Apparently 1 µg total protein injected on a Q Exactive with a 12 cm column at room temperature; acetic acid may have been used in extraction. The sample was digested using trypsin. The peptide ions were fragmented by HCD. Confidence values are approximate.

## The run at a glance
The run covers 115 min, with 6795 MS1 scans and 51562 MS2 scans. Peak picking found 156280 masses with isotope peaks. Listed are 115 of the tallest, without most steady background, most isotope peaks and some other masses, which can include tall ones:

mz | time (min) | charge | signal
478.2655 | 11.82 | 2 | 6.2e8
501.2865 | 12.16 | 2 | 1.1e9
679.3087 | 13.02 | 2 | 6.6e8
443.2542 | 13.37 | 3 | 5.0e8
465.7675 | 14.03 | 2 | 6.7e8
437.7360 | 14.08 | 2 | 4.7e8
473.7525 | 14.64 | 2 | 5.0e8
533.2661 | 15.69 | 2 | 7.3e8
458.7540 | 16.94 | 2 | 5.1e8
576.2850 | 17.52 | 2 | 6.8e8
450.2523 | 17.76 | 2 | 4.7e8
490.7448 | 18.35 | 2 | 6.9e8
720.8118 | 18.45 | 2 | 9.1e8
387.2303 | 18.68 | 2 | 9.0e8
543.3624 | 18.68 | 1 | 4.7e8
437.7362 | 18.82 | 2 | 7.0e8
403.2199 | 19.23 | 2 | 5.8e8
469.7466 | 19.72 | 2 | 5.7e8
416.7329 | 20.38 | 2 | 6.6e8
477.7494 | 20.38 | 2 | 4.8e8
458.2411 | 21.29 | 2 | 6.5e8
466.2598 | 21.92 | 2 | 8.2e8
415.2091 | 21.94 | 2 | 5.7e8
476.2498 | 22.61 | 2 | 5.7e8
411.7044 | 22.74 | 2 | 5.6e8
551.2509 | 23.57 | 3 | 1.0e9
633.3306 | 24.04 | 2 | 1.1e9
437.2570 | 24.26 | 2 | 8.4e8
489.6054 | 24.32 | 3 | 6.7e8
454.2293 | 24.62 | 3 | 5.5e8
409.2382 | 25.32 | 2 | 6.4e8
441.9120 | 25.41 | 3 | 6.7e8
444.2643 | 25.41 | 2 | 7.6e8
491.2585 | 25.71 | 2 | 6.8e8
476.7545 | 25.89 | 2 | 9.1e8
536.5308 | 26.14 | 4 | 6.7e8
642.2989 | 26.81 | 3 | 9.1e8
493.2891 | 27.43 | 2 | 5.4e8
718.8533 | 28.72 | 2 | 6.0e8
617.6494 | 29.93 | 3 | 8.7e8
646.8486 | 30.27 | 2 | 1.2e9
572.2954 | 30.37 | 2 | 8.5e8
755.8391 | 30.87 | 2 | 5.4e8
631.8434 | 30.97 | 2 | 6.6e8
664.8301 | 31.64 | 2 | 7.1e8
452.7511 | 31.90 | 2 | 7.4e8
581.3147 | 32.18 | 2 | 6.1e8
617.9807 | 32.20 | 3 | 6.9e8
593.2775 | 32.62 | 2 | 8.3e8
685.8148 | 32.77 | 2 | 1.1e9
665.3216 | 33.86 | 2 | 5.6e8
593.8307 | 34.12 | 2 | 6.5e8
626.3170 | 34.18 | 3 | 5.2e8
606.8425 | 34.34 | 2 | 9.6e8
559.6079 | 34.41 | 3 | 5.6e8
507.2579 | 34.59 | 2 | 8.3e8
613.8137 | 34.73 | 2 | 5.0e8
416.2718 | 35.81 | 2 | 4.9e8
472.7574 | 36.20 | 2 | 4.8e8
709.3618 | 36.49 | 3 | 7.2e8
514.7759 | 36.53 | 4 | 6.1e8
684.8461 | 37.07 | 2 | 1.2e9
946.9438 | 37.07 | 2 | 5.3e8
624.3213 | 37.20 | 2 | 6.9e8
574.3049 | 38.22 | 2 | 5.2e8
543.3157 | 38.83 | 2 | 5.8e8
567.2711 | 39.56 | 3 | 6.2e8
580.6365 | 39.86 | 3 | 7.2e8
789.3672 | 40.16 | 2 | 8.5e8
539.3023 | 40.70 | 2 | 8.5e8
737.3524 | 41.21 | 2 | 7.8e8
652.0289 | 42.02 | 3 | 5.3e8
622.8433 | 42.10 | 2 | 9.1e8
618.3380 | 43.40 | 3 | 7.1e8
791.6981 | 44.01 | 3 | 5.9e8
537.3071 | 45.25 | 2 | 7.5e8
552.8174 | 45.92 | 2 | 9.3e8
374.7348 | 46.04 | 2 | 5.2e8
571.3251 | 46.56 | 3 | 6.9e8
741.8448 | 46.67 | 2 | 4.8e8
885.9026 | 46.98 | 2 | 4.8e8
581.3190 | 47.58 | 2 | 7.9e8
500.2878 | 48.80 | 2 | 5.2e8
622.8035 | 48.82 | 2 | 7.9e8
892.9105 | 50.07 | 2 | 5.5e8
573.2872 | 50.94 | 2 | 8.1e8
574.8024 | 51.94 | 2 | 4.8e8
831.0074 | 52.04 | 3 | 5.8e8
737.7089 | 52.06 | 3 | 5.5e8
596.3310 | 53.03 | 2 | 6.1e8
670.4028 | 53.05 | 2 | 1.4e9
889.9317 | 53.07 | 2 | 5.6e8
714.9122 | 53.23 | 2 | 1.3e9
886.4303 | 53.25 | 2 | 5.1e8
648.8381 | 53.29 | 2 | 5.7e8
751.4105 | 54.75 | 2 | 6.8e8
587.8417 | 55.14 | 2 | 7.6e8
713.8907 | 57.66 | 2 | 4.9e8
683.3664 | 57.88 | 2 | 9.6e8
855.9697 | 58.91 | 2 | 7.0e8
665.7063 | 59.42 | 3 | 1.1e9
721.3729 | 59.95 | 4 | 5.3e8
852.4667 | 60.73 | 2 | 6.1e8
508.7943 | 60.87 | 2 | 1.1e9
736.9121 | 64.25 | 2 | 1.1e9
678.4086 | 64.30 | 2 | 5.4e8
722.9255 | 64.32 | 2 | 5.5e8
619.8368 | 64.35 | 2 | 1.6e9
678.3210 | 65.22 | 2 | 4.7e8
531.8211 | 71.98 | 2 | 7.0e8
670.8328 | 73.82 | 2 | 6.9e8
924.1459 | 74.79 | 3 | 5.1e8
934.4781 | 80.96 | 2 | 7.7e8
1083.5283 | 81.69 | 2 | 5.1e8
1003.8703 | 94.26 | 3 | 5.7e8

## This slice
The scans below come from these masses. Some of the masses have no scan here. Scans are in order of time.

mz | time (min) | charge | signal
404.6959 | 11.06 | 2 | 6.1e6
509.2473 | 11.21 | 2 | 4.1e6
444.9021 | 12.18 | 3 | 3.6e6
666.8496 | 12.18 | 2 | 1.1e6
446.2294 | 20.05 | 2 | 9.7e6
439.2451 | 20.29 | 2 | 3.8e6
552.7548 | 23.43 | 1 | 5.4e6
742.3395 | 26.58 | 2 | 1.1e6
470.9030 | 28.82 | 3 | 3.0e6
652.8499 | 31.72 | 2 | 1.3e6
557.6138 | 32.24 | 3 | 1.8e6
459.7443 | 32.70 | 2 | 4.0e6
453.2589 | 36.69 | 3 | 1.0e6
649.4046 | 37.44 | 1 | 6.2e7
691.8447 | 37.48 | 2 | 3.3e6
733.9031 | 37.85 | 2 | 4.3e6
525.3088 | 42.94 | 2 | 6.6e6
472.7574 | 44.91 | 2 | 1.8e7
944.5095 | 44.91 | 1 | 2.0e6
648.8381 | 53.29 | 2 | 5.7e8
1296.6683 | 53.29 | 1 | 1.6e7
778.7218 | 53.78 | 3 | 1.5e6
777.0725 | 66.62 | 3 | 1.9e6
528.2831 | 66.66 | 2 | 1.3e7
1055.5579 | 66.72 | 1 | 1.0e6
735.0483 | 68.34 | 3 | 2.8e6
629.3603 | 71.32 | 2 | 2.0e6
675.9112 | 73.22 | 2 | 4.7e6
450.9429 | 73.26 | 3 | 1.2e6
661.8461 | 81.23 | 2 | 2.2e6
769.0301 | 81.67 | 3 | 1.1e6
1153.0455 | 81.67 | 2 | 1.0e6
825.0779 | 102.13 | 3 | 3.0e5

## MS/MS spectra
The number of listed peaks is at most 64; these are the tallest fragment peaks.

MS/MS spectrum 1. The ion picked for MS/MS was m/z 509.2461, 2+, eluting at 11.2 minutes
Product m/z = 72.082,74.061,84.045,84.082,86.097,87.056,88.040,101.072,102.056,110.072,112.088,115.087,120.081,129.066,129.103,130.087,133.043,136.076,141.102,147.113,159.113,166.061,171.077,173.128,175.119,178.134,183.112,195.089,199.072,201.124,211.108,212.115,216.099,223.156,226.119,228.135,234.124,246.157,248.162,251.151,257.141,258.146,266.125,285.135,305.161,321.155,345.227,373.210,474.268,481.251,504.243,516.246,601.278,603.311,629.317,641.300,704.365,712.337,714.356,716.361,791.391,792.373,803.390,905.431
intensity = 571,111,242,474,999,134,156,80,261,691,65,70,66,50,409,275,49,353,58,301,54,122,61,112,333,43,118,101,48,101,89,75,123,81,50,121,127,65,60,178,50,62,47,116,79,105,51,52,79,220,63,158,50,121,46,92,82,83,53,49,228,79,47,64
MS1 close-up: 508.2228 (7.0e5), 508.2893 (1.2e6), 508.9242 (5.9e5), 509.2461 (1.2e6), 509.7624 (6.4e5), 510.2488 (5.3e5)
Assigned peaks: none
Peptide: unassigned

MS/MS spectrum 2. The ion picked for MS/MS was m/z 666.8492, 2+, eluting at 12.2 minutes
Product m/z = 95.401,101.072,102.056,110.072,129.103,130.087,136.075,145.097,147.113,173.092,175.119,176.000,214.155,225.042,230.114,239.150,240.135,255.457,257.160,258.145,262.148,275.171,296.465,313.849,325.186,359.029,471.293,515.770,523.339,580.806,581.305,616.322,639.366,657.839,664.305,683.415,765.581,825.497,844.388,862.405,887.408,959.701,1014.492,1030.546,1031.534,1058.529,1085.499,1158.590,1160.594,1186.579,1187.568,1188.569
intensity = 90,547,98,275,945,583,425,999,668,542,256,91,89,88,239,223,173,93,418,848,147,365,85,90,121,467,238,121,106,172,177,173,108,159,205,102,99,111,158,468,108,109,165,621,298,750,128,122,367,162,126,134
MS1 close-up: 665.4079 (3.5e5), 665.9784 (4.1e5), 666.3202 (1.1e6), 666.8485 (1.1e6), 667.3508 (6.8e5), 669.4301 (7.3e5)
Assigned peaks:
imm. Q 101.07
y1-H2O 129.10
y1-NH3 130.09
imm. Y 136.08
a2 145.10
y1 147.11
b2 173.09
b3 230.11
y2-H2O 257.16
y2-NH3 258.15
y2 275.17
internal-PVQ 325.19
y4 471.29
y10++ 580.81
y10++ isotope 581.31
y11++ 616.32
precursor-H2O++ 657.84
b6 664.31
y7 825.50
b8-H2O 844.39
b8 862.41
b10 1058.53
a11 1158.59
y10 1160.59
b11 1186.58
Peptide: TAGYDRPTPVQK (almost certain, 99%)

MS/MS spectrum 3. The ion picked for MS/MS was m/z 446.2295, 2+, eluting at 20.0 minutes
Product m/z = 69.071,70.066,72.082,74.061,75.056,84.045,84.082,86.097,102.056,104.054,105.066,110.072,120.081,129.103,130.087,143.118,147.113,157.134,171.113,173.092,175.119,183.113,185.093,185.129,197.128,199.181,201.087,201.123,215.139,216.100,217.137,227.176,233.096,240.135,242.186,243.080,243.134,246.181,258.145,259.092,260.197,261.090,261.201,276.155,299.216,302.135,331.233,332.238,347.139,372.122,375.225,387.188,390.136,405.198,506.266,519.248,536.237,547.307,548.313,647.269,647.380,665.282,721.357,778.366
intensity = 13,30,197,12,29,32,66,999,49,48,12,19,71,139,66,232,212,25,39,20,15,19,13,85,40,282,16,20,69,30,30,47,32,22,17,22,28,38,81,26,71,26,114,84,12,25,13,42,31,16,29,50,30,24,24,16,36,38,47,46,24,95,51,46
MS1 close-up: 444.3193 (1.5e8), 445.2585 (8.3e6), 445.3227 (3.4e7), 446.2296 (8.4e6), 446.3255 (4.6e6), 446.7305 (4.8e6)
Assigned peaks:
imm. E-H2O 84.05
imm. K-NH3 84.08
imm. L/I 86.10
imm. E 102.06
imm. M 104.05
y1-H2O 129.10
y1-NH3 130.09
y1 147.11
a2 199.18
internal-IE-CO 215.14
b2 227.18
internal-EM-CO 233.10
internal-EM-H2O 243.08
internal-IE 243.13
y2-H2O 258.15
internal-EE 259.09
internal-EM 261.09
y2 276.16
internal-EME-H2O 372.12
y3-H2O 387.19
internal-EME 390.14
y3 405.20
y4 536.24
y5-H2O 647.27
y5 665.28
y6 778.37
Peptide: LIEMEEK (almost certain, 98%)

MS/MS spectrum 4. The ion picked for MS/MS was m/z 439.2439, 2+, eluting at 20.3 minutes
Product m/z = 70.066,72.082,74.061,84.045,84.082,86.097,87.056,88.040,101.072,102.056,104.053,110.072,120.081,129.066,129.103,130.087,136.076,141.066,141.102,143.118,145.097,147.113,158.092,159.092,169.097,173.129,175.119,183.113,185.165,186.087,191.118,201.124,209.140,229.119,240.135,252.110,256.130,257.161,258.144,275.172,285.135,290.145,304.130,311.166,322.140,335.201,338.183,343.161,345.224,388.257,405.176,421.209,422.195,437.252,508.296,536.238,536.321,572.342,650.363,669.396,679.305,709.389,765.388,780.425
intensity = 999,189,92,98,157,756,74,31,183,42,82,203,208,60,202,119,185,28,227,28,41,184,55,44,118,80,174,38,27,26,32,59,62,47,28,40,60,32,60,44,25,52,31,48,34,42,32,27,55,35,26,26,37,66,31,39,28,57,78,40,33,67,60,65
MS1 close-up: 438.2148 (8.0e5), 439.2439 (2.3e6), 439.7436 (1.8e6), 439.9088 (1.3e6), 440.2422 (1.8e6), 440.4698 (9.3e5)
Assigned peaks:
imm. P 70.07
imm. Q-NH3 84.05
imm. K-NH3 84.08
imm. L/I 86.10
imm. Q 101.07
imm. F 120.08
y1-H2O 129.10
y1-NH3 130.09
a2 141.10
y1 147.11
b2 169.10
b3 256.13
y2-H2O 257.16
y2-NH3 258.14
y2 275.17
internal-SSF-H2O 304.13
internal-SSF 322.14
b4 343.16
y3 388.26
y6 709.39
y7 780.43
Peptide: PASSFLQK (almost certain, 99%)

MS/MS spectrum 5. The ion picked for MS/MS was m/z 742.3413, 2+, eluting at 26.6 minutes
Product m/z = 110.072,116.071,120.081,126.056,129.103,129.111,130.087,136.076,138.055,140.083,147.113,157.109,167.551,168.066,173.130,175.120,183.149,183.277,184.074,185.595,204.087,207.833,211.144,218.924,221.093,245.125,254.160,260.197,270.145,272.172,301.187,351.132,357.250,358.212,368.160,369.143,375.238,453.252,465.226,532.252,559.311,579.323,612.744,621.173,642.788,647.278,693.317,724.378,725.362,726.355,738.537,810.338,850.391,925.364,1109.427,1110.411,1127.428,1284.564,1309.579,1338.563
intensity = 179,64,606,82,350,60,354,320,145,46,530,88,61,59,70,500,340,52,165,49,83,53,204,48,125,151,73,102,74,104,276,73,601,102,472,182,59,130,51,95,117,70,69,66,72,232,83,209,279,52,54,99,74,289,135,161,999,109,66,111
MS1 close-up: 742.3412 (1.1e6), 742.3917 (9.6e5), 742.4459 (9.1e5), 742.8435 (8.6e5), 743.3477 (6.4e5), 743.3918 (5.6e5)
Assigned peaks:
y1-H2O 129.10
a1 129.11
y1-NH3 130.09
imm. Y 136.08
y1 147.11
internal-PI-CO 183.15
internal-PI 211.14
b2 254.16
y2 260.20
y3 357.25
b4 532.25
y5 559.31
b10++ 612.74
b5 647.28
b6 810.34
b7 925.36
b9-H2O 1109.43
b9-NH3 1110.41
b9 1127.43
Peptide: RPYDDYDSDPIK (almost certain, 99%)

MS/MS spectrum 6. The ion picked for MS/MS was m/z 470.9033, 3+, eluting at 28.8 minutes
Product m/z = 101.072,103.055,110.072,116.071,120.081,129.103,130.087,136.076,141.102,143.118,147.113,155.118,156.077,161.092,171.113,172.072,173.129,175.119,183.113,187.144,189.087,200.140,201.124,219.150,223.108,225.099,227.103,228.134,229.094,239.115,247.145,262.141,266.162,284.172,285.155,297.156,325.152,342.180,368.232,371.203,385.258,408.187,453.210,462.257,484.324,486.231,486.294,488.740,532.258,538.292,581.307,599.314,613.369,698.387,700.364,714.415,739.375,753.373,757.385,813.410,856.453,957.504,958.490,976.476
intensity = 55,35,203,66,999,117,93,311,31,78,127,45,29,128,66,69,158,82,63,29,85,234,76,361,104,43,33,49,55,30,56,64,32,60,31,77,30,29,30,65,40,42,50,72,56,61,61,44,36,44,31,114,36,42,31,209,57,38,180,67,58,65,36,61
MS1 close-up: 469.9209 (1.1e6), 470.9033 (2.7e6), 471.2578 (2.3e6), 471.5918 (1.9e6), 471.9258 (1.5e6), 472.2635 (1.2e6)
Assigned peaks:
imm. H 110.07
imm. F 120.08
y1-H2O 129.10
y1-NH3 130.09
imm. Y 136.08
y1 147.11
internal-TS-CO 161.09
internal-VT-CO 173.13
internal-VT-H2O 183.11
internal-TS 189.09
internal-VT 201.12
a2 219.15
internal-HT 239.12
b2 247.15
y2 262.14
internal-DVHT 453.21
y4 462.26
y8++ 488.74
y9++ 532.26
y5-H2O 581.31
y5 599.31
y6 698.39
y7 813.41
y8 976.48
Peptide: FVTSYDVHTVDK (almost certain, 99%)
Likely co-fragmented peptide: NITEVPLR, 2+, precursor 471.28. Ions: y1 175.12, b2 228.13, y3 385.26, y4 484.32, y5 613.37, y6 714.42

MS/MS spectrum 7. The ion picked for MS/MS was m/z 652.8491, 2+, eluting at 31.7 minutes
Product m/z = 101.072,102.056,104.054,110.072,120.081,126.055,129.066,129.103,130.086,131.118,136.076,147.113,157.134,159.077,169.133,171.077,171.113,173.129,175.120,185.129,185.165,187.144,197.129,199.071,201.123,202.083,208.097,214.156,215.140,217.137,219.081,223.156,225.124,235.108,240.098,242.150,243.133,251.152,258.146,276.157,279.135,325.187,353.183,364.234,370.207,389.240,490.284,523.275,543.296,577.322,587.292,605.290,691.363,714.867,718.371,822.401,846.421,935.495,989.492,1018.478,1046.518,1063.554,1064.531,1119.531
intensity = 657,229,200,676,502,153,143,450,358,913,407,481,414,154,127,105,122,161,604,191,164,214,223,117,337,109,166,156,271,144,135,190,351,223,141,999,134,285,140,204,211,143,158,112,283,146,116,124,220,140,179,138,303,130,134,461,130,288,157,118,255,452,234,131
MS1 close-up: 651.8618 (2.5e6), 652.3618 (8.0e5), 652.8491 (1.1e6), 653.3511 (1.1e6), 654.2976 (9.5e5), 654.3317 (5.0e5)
Assigned peaks:
imm. Q 101.07
imm. E 102.06
imm. M 104.05
y1-H2O 129.10
y1-NH3 130.09
y1 147.11
a2 214.16
b2-NH3 225.12
b2 242.15
y2-H2O 258.15
y2 276.16
b3-NH3 353.18
b3 370.21
y3 389.24
y4 490.28
y9-H2O++ 523.28
y5 577.32
y10-H2O++ 587.29
y6 691.36
y7 822.40
y8 935.50
y9-NH3 1046.52
y9 1063.55
Peptide: LQQLMNSTLEK (almost certain, 99%)

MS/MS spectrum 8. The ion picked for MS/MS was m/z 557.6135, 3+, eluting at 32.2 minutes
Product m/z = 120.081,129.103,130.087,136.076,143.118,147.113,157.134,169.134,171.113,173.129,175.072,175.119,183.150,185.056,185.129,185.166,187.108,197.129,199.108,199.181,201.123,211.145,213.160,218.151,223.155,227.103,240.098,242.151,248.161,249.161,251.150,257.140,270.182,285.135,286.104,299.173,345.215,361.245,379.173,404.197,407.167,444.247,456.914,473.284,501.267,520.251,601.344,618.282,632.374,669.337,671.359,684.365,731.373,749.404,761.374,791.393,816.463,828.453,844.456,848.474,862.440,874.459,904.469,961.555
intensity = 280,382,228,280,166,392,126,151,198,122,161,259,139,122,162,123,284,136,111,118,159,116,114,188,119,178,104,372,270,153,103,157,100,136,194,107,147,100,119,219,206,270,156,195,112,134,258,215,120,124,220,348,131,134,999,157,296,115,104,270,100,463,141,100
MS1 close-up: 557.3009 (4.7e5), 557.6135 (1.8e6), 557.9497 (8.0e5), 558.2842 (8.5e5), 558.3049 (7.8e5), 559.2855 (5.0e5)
Assigned peaks:
y1-H2O 129.10
y1-NH3 130.09
y1 147.11
a2 175.07
b2-H2O 185.06
y2 248.16
b3-H2O 286.10
y3 361.25
y13++ 684.37
y7 749.40
y8 848.47
y9 961.56
Peptide: DSTPDGHIVDSSVITK (highly likely, 90%)

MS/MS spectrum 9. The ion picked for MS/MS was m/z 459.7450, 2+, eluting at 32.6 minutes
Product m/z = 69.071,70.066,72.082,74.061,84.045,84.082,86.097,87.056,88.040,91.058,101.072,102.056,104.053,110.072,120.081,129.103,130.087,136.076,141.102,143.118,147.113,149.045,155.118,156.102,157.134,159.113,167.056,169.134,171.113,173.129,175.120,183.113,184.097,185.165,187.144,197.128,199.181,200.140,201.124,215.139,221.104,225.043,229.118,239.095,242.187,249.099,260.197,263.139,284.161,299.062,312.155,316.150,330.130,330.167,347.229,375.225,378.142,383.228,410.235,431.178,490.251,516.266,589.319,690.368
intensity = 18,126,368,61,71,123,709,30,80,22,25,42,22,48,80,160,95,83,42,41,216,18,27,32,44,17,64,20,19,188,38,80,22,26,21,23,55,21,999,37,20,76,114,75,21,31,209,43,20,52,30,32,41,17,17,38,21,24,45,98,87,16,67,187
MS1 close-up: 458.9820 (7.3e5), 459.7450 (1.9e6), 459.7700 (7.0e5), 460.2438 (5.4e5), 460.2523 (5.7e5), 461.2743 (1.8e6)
Assigned peaks:
imm. V 72.08
imm. T 74.06
imm. K-NH3 84.08
imm. L/I 86.10
a1 88.04
y1-H2O 129.10
y1-NH3 130.09
y1 147.11
internal-LT-CO 187.14
internal-LT-H2O 197.13
a2 201.12
internal-LT 215.14
b2 229.12
y2-H2O 242.19
y2 260.20
b3-H2O 312.16
internal-TVD 316.15
internal-VDD 330.13
b3 330.17
y3 375.23
internal-TVDD 431.18
y4 490.25
y5 589.32
y6 690.37
Peptide: DLTVDDIK (almost certain, 99%)

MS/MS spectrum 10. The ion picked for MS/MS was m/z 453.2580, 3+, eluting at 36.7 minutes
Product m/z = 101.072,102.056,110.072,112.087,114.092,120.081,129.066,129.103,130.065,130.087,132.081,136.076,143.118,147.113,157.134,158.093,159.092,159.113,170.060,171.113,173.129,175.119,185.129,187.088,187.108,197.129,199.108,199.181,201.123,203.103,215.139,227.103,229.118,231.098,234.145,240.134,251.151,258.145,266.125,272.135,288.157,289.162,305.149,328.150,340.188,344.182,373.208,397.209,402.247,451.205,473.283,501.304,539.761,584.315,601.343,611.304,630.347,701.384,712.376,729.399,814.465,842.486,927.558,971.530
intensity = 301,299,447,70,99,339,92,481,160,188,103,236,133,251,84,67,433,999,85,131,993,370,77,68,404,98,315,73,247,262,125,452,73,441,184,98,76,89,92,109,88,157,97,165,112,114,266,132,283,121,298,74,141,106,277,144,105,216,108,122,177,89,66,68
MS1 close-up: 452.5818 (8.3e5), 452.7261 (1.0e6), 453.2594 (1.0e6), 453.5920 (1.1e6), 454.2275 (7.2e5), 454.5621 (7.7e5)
Assigned peaks:
imm. E 102.06
y1-H2O 129.10
y1-NH3 130.09
y1 147.11
a2 173.13
y3++ 187.11
b2 201.12
y2-H2O 258.15
internal-LTE 344.18
y3 373.21
y4 501.30
y5 630.35
y6 701.38
y7 814.47
y8 927.56
Peptide: SLTEILAEKPEK (almost certain, 99%)

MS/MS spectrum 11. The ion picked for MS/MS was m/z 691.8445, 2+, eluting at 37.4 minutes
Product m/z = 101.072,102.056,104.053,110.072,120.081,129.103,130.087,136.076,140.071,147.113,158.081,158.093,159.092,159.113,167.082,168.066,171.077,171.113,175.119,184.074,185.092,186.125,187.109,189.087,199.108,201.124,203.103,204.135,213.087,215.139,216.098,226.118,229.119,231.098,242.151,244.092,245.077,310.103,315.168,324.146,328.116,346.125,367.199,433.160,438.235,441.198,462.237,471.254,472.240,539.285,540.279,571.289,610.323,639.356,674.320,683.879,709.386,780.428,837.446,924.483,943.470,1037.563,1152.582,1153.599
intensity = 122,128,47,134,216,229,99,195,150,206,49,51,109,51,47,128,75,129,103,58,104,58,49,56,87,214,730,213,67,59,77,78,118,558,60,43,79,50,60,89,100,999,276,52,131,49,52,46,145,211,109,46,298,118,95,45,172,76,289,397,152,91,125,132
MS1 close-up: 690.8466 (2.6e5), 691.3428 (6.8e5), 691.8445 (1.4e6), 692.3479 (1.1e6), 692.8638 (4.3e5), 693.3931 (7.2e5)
Assigned peaks:
imm. E 102.06
y1-H2O 129.10
y1-NH3 130.09
imm. Y 136.08
y1 147.11
internal-AV 171.11
y2-H2O 186.13
y2-NH3 187.11
internal-LS 201.12
a2 203.10
y2 204.14
b2-H2O 213.09
internal-SGA 216.10
internal-DL 229.12
b2 231.10
internal-AVA 242.15
internal-ED 245.08
internal-SGAV 315.17
b3-H2O 328.12
b3 346.13
y3 367.20
y4 438.24
b4-H2O 441.20
y5 539.29
y6 610.32
y7 709.39
y8 780.43
y9 837.45
y10 924.48
y11 1037.56
y12 1152.58
Peptide: TEDLSGAVATAYGK (almost certain, 99%)

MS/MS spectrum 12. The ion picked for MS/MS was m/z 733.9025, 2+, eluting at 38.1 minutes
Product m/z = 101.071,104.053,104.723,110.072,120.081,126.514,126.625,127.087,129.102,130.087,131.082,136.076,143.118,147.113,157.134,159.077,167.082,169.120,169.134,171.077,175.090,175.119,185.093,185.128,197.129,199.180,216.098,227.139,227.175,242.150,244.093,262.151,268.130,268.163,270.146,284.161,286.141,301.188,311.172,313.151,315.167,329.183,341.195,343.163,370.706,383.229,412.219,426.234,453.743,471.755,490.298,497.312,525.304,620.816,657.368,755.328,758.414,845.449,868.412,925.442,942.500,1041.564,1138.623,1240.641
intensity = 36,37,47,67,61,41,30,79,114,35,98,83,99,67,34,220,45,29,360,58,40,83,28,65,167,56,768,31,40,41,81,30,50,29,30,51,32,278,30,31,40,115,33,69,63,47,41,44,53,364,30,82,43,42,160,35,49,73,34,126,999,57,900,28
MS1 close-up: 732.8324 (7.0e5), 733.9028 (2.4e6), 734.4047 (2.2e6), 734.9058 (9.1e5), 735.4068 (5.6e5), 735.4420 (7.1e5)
Assigned peaks:
imm. Q 101.07
a2 131.08
b2 159.08
internal-PS-H2O 167.08
internal-PV-CO 169.13
y1 175.12
internal-PS 185.09
internal-PV 197.13
b3 216.10
internal-AGL 242.15
y2 262.15
internal-PST-H2O 268.13
internal-VPS 284.16
internal-PST 286.14
a4 301.19
b4-H2O 311.17
b4 329.18
y7-H2O++ 370.71
b5 426.23
y9++ 471.76
a6 497.31
b6 525.30
y6 657.37
y7 758.41
y8 845.45
y9 942.50
y10 1041.56
y11 1138.62
Peptide: SAGLPVPSTPQGISR (almost certain, 99%)

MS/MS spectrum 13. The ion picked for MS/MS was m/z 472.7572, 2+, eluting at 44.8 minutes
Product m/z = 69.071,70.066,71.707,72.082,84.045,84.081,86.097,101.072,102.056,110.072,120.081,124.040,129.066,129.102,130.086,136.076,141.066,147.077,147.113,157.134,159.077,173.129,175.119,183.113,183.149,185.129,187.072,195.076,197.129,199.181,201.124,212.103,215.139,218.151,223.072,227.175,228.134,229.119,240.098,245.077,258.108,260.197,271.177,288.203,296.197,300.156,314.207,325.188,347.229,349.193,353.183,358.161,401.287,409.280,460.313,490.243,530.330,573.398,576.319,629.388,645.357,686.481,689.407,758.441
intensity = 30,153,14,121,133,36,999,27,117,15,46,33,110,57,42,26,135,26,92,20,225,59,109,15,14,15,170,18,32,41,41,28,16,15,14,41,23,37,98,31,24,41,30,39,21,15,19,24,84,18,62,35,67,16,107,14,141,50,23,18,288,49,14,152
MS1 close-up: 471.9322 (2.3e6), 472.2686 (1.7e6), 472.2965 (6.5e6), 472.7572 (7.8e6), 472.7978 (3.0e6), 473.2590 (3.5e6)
Assigned peaks:
imm. E-H2O 84.05
imm. L/I 86.10
imm. E 102.06
a2 159.08
y1 175.12
b2 187.07
internal-LL-CO 199.18
internal-ID-CO 201.12
internal-LL 227.18
internal-ID 229.12
internal-DE 245.08
y2-NH3 271.18
y2 288.20
b3 300.16
internal-EID 358.16
y3 401.29
y4 530.33
y5 645.36
y6 758.44
Peptide: GEIDELLR (almost certain, 99%)

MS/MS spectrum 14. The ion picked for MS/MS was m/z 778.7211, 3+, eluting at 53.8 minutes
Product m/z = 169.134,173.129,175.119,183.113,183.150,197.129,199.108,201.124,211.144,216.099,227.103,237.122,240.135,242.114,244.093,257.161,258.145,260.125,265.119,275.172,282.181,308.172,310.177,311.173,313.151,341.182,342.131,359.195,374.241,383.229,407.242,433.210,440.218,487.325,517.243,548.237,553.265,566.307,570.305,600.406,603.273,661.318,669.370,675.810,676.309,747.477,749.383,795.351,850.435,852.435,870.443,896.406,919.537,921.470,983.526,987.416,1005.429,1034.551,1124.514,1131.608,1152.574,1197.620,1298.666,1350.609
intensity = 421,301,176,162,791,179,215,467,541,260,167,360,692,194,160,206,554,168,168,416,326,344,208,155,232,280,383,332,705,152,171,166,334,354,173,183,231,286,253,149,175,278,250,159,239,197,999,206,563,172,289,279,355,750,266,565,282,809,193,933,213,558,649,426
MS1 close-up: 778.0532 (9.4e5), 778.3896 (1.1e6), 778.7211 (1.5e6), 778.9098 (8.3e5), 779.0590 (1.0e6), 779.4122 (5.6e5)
Assigned peaks: none
Peptide: none found
Seems to contain ions of: GTVTYDGDFLIVQK, 2+, precursor 778.41. Ions: b3 258.15, y2 275.17, b4 359.20, y3 374.24, y4 487.33, y5 600.41, y6 747.48, y9 1034.55, y10 1197.62, y11 1298.67

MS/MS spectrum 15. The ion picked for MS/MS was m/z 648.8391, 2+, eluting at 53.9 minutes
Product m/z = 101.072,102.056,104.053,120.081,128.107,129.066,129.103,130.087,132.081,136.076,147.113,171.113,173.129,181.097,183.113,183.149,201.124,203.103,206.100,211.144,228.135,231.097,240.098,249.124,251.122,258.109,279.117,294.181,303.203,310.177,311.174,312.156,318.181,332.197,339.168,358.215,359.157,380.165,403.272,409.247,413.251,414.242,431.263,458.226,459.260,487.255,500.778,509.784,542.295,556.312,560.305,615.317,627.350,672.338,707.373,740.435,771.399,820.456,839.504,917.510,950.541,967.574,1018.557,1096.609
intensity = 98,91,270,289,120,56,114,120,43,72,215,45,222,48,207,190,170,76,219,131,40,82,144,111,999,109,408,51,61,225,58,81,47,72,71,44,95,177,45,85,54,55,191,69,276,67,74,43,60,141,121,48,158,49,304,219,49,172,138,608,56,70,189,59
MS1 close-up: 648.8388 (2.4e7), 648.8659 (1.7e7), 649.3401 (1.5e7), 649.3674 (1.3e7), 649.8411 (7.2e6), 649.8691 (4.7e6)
Assigned peaks:
imm. Q 101.07
imm. E 102.06
imm. M 104.05
imm. F 120.08
y1-H2O 129.10
y1-NH3 130.09
y1 147.11
internal-PL-CO 183.15
internal-PL 211.14
internal-EQ-H2O 240.10
internal-FT 249.12
a2 251.12
internal-EQ 258.11
b2 279.12
y3 303.20
internal-PLF 358.22
b3 380.17
y4-H2O 413.25
y4 431.26
y8++ 459.26
internal-PLFE 487.26
y9-H2O++ 500.78
y9++ 509.78
y5-H2O 542.30
y5 560.31
internal-PLFEQ 615.32
internal-PLFEQG 672.34
y6 707.37
y7 820.46
y8 917.51
y9 1018.56
Peptide: MFTPLFEQGVK (almost certain, 99%)
Likely co-fragmented peptide: VTEQVLAFVYK, 2+, precursor 648.87. Ions: b2 201.12, y2 310.18, y3 409.25, b4 458.23, y4 556.31, y5 627.35, y6 740.44, y7 839.50, y9 1096.61

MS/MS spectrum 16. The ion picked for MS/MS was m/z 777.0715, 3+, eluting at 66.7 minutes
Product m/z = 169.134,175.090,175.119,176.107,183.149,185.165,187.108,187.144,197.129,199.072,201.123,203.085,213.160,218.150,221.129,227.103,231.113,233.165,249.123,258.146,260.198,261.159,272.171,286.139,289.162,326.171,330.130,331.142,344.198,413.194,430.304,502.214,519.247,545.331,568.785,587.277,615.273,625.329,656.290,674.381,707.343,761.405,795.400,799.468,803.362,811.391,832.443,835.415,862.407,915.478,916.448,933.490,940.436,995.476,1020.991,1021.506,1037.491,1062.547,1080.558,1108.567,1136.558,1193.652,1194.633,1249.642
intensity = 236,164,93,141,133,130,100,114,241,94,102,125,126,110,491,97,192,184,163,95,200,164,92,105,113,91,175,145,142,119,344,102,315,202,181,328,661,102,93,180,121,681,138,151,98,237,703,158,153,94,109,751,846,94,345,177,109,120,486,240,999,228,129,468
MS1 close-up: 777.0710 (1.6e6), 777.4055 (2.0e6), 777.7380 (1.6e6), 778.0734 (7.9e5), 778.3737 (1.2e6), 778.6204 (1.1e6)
Assigned peaks:
internal-PV-CO 169.13
a2 175.09
internal-VL-CO 185.17
y3++ 187.14
internal-PV 197.13
b2 203.09
internal-VL 213.16
internal-FT-CO 221.13
internal-EP 227.10
internal-FT-H2O 231.11
internal-LF-CO 233.17
internal-FT 249.12
y2 260.20
internal-LF 261.16
internal-DGL 286.14
internal-PVE 326.17
b3 331.14
internal-QFH 413.19
y4 430.30
b9++ 519.25
y5 545.33
b10++ 568.79
a5 587.28
b5 615.27
b11++ 625.33
y7 761.41
b7 811.39
y8 832.44
y9-H2O 915.48
y9 933.49
b8 940.44
b9 1037.49
y10-H2O 1062.55
y10 1080.56
a10 1108.57
b10 1136.56
y11 1193.65
b11 1249.64
Peptide: AMQFHPVEPVLFTASEDGLIK (almost certain, 99%)

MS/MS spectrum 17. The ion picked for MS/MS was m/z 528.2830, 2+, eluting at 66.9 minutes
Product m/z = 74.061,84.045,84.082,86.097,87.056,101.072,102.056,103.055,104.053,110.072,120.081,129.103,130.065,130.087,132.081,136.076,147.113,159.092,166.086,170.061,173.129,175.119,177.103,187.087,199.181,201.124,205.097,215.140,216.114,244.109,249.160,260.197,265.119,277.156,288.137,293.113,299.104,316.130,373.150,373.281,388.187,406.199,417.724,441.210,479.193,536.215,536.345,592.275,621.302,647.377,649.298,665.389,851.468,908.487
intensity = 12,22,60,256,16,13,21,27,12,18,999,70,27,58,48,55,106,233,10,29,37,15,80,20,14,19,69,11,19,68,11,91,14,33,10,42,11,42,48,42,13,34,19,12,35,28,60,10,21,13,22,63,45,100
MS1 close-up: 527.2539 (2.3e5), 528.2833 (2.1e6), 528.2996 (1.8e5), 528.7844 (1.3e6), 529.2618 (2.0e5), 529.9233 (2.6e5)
Assigned peaks:
imm. E-H2O 84.05
imm. K-NH3 84.08
imm. L/I 86.10
imm. E 102.06
imm. F 120.08
y1-H2O 129.10
y1-NH3 130.09
imm. Y 136.08
y1 147.11
imm. W 159.09
a2 177.10
b2-H2O 187.09
b2 205.10
internal-GW-CO 216.11
internal-GW 244.11
internal-YL-CO 249.16
y2 260.20
internal-EY-CO 265.12
internal-YL 277.16
internal-WE-CO 288.14
internal-EY 293.11
internal-WE 316.13
internal-GWE 373.15
y3 373.28
internal-EYL-H2O 388.19
internal-EYL 406.20
y6-NH3++ 417.72
internal-WEY 479.19
internal-GWEY 536.22
y4 536.35
internal-WEYL 592.28
y5-H2O 647.38
y5 665.39
y6 851.47
y7 908.49
Peptide: FGWEYLLK (almost certain, 99%)

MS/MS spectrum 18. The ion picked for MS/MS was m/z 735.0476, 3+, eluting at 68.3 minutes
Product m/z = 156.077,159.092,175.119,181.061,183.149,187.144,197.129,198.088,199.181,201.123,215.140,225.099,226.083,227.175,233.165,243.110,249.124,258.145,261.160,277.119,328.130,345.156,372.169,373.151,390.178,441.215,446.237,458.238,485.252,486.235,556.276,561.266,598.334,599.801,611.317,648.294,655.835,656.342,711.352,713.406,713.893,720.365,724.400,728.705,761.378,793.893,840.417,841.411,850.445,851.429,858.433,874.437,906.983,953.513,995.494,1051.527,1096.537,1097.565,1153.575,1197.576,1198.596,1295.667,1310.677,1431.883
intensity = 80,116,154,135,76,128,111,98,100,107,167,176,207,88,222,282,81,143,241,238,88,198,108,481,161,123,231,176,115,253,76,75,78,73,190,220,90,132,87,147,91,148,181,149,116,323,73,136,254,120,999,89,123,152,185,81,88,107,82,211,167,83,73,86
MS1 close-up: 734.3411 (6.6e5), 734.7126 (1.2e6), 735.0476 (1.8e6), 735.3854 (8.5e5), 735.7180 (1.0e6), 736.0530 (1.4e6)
Assigned peaks: none
Peptide: unidentified

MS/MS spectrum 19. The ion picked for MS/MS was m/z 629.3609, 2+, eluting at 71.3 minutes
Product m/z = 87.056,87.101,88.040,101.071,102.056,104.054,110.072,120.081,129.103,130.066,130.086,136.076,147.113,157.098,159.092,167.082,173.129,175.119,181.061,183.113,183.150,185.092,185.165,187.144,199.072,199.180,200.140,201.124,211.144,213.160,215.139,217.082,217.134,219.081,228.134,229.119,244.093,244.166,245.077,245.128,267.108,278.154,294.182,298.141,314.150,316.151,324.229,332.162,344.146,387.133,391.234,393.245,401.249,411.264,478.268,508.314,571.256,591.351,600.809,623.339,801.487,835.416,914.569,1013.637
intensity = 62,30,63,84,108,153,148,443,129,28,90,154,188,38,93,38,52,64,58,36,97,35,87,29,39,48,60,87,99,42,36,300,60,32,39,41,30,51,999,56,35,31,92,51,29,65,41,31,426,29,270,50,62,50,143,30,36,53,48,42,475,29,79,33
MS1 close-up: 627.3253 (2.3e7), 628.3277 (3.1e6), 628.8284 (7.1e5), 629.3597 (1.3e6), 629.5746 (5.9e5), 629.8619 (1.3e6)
Assigned peaks:
a1 88.04
imm. E 102.06
imm. F 120.08
y1-H2O 129.10
y1-NH3 130.09
y1 147.11
internal-SP-CO 157.10
internal-SP-H2O 167.08
internal-LS-CO 173.13
internal-LS-H2O 183.11
internal-IP-CO 183.15
internal-SP 185.09
internal-VI-CO 185.17
internal-LS 201.12
internal-IP 211.14
internal-VI 213.16
a2 217.08
internal-PF-CO 217.13
internal-EV 229.12
b2 245.08
internal-PF 245.13
y2 294.18
internal-SPF-H2O 314.15
a3 316.15
internal-IPL 324.23
internal-SPF 332.16
b3 344.15
y3 391.23
y7++ 401.25
internal-PLLS 411.26
y4 478.27
internal-PLLSP 508.31
y5 591.35
y7 801.49
y8 914.57
y9 1013.64
Peptide: DEVIPLLSPFK (almost certain, 99%)

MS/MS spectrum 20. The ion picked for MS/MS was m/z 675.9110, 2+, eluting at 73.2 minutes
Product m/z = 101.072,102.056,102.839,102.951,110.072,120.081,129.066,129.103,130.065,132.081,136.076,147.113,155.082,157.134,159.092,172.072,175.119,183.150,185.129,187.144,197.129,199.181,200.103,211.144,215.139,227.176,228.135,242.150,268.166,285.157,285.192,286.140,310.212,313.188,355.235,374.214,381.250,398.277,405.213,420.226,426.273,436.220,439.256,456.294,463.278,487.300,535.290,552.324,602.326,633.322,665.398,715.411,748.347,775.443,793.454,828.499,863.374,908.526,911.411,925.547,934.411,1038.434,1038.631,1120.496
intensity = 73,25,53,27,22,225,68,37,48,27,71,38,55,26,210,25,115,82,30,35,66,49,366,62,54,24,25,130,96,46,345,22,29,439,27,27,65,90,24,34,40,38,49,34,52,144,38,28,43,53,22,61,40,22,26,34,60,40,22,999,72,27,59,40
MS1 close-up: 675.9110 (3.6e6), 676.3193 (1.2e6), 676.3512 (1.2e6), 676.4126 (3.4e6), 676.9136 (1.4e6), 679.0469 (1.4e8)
Assigned peaks:
a2 101.07
b2 129.07
internal-AL-CO 157.13
y1 175.12
internal-IP-CO 183.15
internal-AL 185.13
internal-LI-CO 199.18
b3 200.10
internal-IP 211.14
internal-LI 227.18
internal-GAL 242.15
a4 285.19
b4 313.19
internal-GALI 355.24
y3 374.21
a5 398.28
b5 426.27
internal-PLLD 439.26
y8++ 463.28
y4 487.30
y5 602.33
y6 715.41
y7 828.50
y8-NH3 908.53
y8 925.55
y9 1038.63
Peptide: AGALIPLLDLAQR (almost certain, 99%)

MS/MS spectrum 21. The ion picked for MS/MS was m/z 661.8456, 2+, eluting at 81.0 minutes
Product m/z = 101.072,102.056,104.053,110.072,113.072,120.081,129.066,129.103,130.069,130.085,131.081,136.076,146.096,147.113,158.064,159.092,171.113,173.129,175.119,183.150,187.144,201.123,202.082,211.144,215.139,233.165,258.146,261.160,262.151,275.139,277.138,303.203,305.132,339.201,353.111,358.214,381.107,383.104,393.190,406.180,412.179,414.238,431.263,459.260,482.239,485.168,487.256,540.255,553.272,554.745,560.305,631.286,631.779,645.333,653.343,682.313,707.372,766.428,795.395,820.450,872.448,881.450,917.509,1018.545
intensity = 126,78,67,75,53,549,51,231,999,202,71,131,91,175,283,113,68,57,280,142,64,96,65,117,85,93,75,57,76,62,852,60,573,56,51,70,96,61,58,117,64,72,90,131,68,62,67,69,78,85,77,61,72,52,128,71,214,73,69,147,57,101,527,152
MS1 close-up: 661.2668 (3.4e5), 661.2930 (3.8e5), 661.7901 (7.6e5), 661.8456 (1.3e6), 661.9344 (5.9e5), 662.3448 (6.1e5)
Compared with scan 15, the neutral mass is about 26.01 Da heavier. The peaks in common include scan 15's y1, y3, y4, y5, y6, y7, y8 and y8++. Shifted by that mass: that scan's b2 to 305.13, b3 to 406.18.
Assigned peaks:
imm. Q 101.07
imm. E 102.06
imm. M 104.05
imm. F 120.08
y1-H2O 129.10
a1 130.07
y1-NH3 130.09
y1 147.11
b1 158.06
internal-PL-CO 183.15
internal-PL 211.14
internal-LF-CO 233.17
internal-LF 261.16
a2 277.14
y3 303.20
b2 305.13
internal-PLF 358.21
b3 406.18
y4-NH3 414.24
y4 431.26
y8++ 459.26
internal-PLFE 487.26
y5 560.31
y6 707.37
y7 820.45
y8 917.51
Peptide: [Delta:H(2)C(2)]-MFTPLFEQGVK (highly likely, 85%); else another sequence or form (less likely, 15%)

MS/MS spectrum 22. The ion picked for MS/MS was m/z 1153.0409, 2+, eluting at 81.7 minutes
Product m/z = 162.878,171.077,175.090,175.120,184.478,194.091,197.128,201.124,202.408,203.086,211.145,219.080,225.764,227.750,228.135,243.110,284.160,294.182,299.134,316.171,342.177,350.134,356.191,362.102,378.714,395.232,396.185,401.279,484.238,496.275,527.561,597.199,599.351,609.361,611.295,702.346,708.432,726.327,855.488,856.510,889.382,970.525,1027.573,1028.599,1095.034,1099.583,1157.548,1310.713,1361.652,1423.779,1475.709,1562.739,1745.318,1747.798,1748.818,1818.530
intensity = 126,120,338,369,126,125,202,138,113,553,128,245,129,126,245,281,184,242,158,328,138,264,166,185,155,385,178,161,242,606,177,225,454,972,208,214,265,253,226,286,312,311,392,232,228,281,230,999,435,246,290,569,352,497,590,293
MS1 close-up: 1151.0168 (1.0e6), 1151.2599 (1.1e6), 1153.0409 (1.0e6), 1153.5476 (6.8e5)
Assigned peaks:
a2 175.09
b2 203.09
internal-LN 228.14
internal-NQ 243.11
y2 294.18
b3 316.17
internal-LNQ 356.19
y3 395.23
y4 496.28
y5 609.36
y6 708.43
b7-NH3 726.33
y7 855.49
y8 970.53
y9 1099.58
y11 1361.65
y12 1475.71
y13 1562.74
y15 1747.80
Peptide: AMLNQGQSNDFEDFVLTTFK (highly likely, 90%)

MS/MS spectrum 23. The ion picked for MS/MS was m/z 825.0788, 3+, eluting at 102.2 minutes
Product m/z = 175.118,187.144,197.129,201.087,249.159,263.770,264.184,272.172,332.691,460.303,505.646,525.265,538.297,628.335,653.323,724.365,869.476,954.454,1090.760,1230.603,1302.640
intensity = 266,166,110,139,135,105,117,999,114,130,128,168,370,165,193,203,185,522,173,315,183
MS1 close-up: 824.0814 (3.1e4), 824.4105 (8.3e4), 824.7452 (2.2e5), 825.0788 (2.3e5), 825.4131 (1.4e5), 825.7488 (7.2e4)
Assigned peaks:
y1 175.12
internal-AE 201.09
y9-H2O++ 525.27
y4 538.30
y5 653.32
y6 724.37
y8 954.45
y10 1230.60
Peptide: SNANQIVAEMLAYLETADYSIR as its M+1 isotope (highly likely, 85%); else another sequence or form (less likely, 15%)

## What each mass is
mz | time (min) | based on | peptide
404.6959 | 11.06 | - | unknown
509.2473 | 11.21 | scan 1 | unknown
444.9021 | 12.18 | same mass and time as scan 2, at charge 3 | TAGYDRPTPVQK
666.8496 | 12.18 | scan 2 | TAGYDRPTPVQK
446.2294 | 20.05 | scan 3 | LIEMEEK
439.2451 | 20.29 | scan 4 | PASSFLQK
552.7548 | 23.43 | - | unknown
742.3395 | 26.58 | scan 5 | RPYDDYDSDPIK
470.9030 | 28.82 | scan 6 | FVTSYDVHTVDK
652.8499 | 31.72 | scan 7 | LQQLMNSTLEK
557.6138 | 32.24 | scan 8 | DSTPDGHIVDSSVITK
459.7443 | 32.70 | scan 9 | DLTVDDIK
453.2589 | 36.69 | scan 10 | SLTEILAEKPEK
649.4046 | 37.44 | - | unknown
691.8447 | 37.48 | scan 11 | TEDLSGAVATAYGK
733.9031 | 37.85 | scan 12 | SAGLPVPSTPQGISR
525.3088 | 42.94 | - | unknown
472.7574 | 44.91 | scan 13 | GEIDELLR
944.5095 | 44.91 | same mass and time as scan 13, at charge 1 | GEIDELLR
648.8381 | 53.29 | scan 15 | MFTPLFEQGVK
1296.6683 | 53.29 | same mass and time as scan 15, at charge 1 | MFTPLFEQGVK
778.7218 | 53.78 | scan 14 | unknown
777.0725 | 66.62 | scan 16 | AMQFHPVEPVLFTASEDGLIK
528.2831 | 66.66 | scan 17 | FGWEYLLK
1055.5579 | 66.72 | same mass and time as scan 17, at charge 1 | FGWEYLLK
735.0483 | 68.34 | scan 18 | unknown
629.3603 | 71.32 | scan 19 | DEVIPLLSPFK
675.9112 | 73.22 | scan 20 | AGALIPLLDLAQR
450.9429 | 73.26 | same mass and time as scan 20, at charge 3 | AGALIPLLDLAQR
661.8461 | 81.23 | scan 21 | [Delta:H(2)C(2)]-MFTPLFEQGVK
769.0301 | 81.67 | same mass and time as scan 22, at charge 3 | AMLNQGQSNDFEDFVLTTFK
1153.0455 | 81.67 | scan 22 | AMLNQGQSNDFEDFVLTTFK
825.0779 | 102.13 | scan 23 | SNANQIVAEMLAYLETADYSIR as its M+1 isotope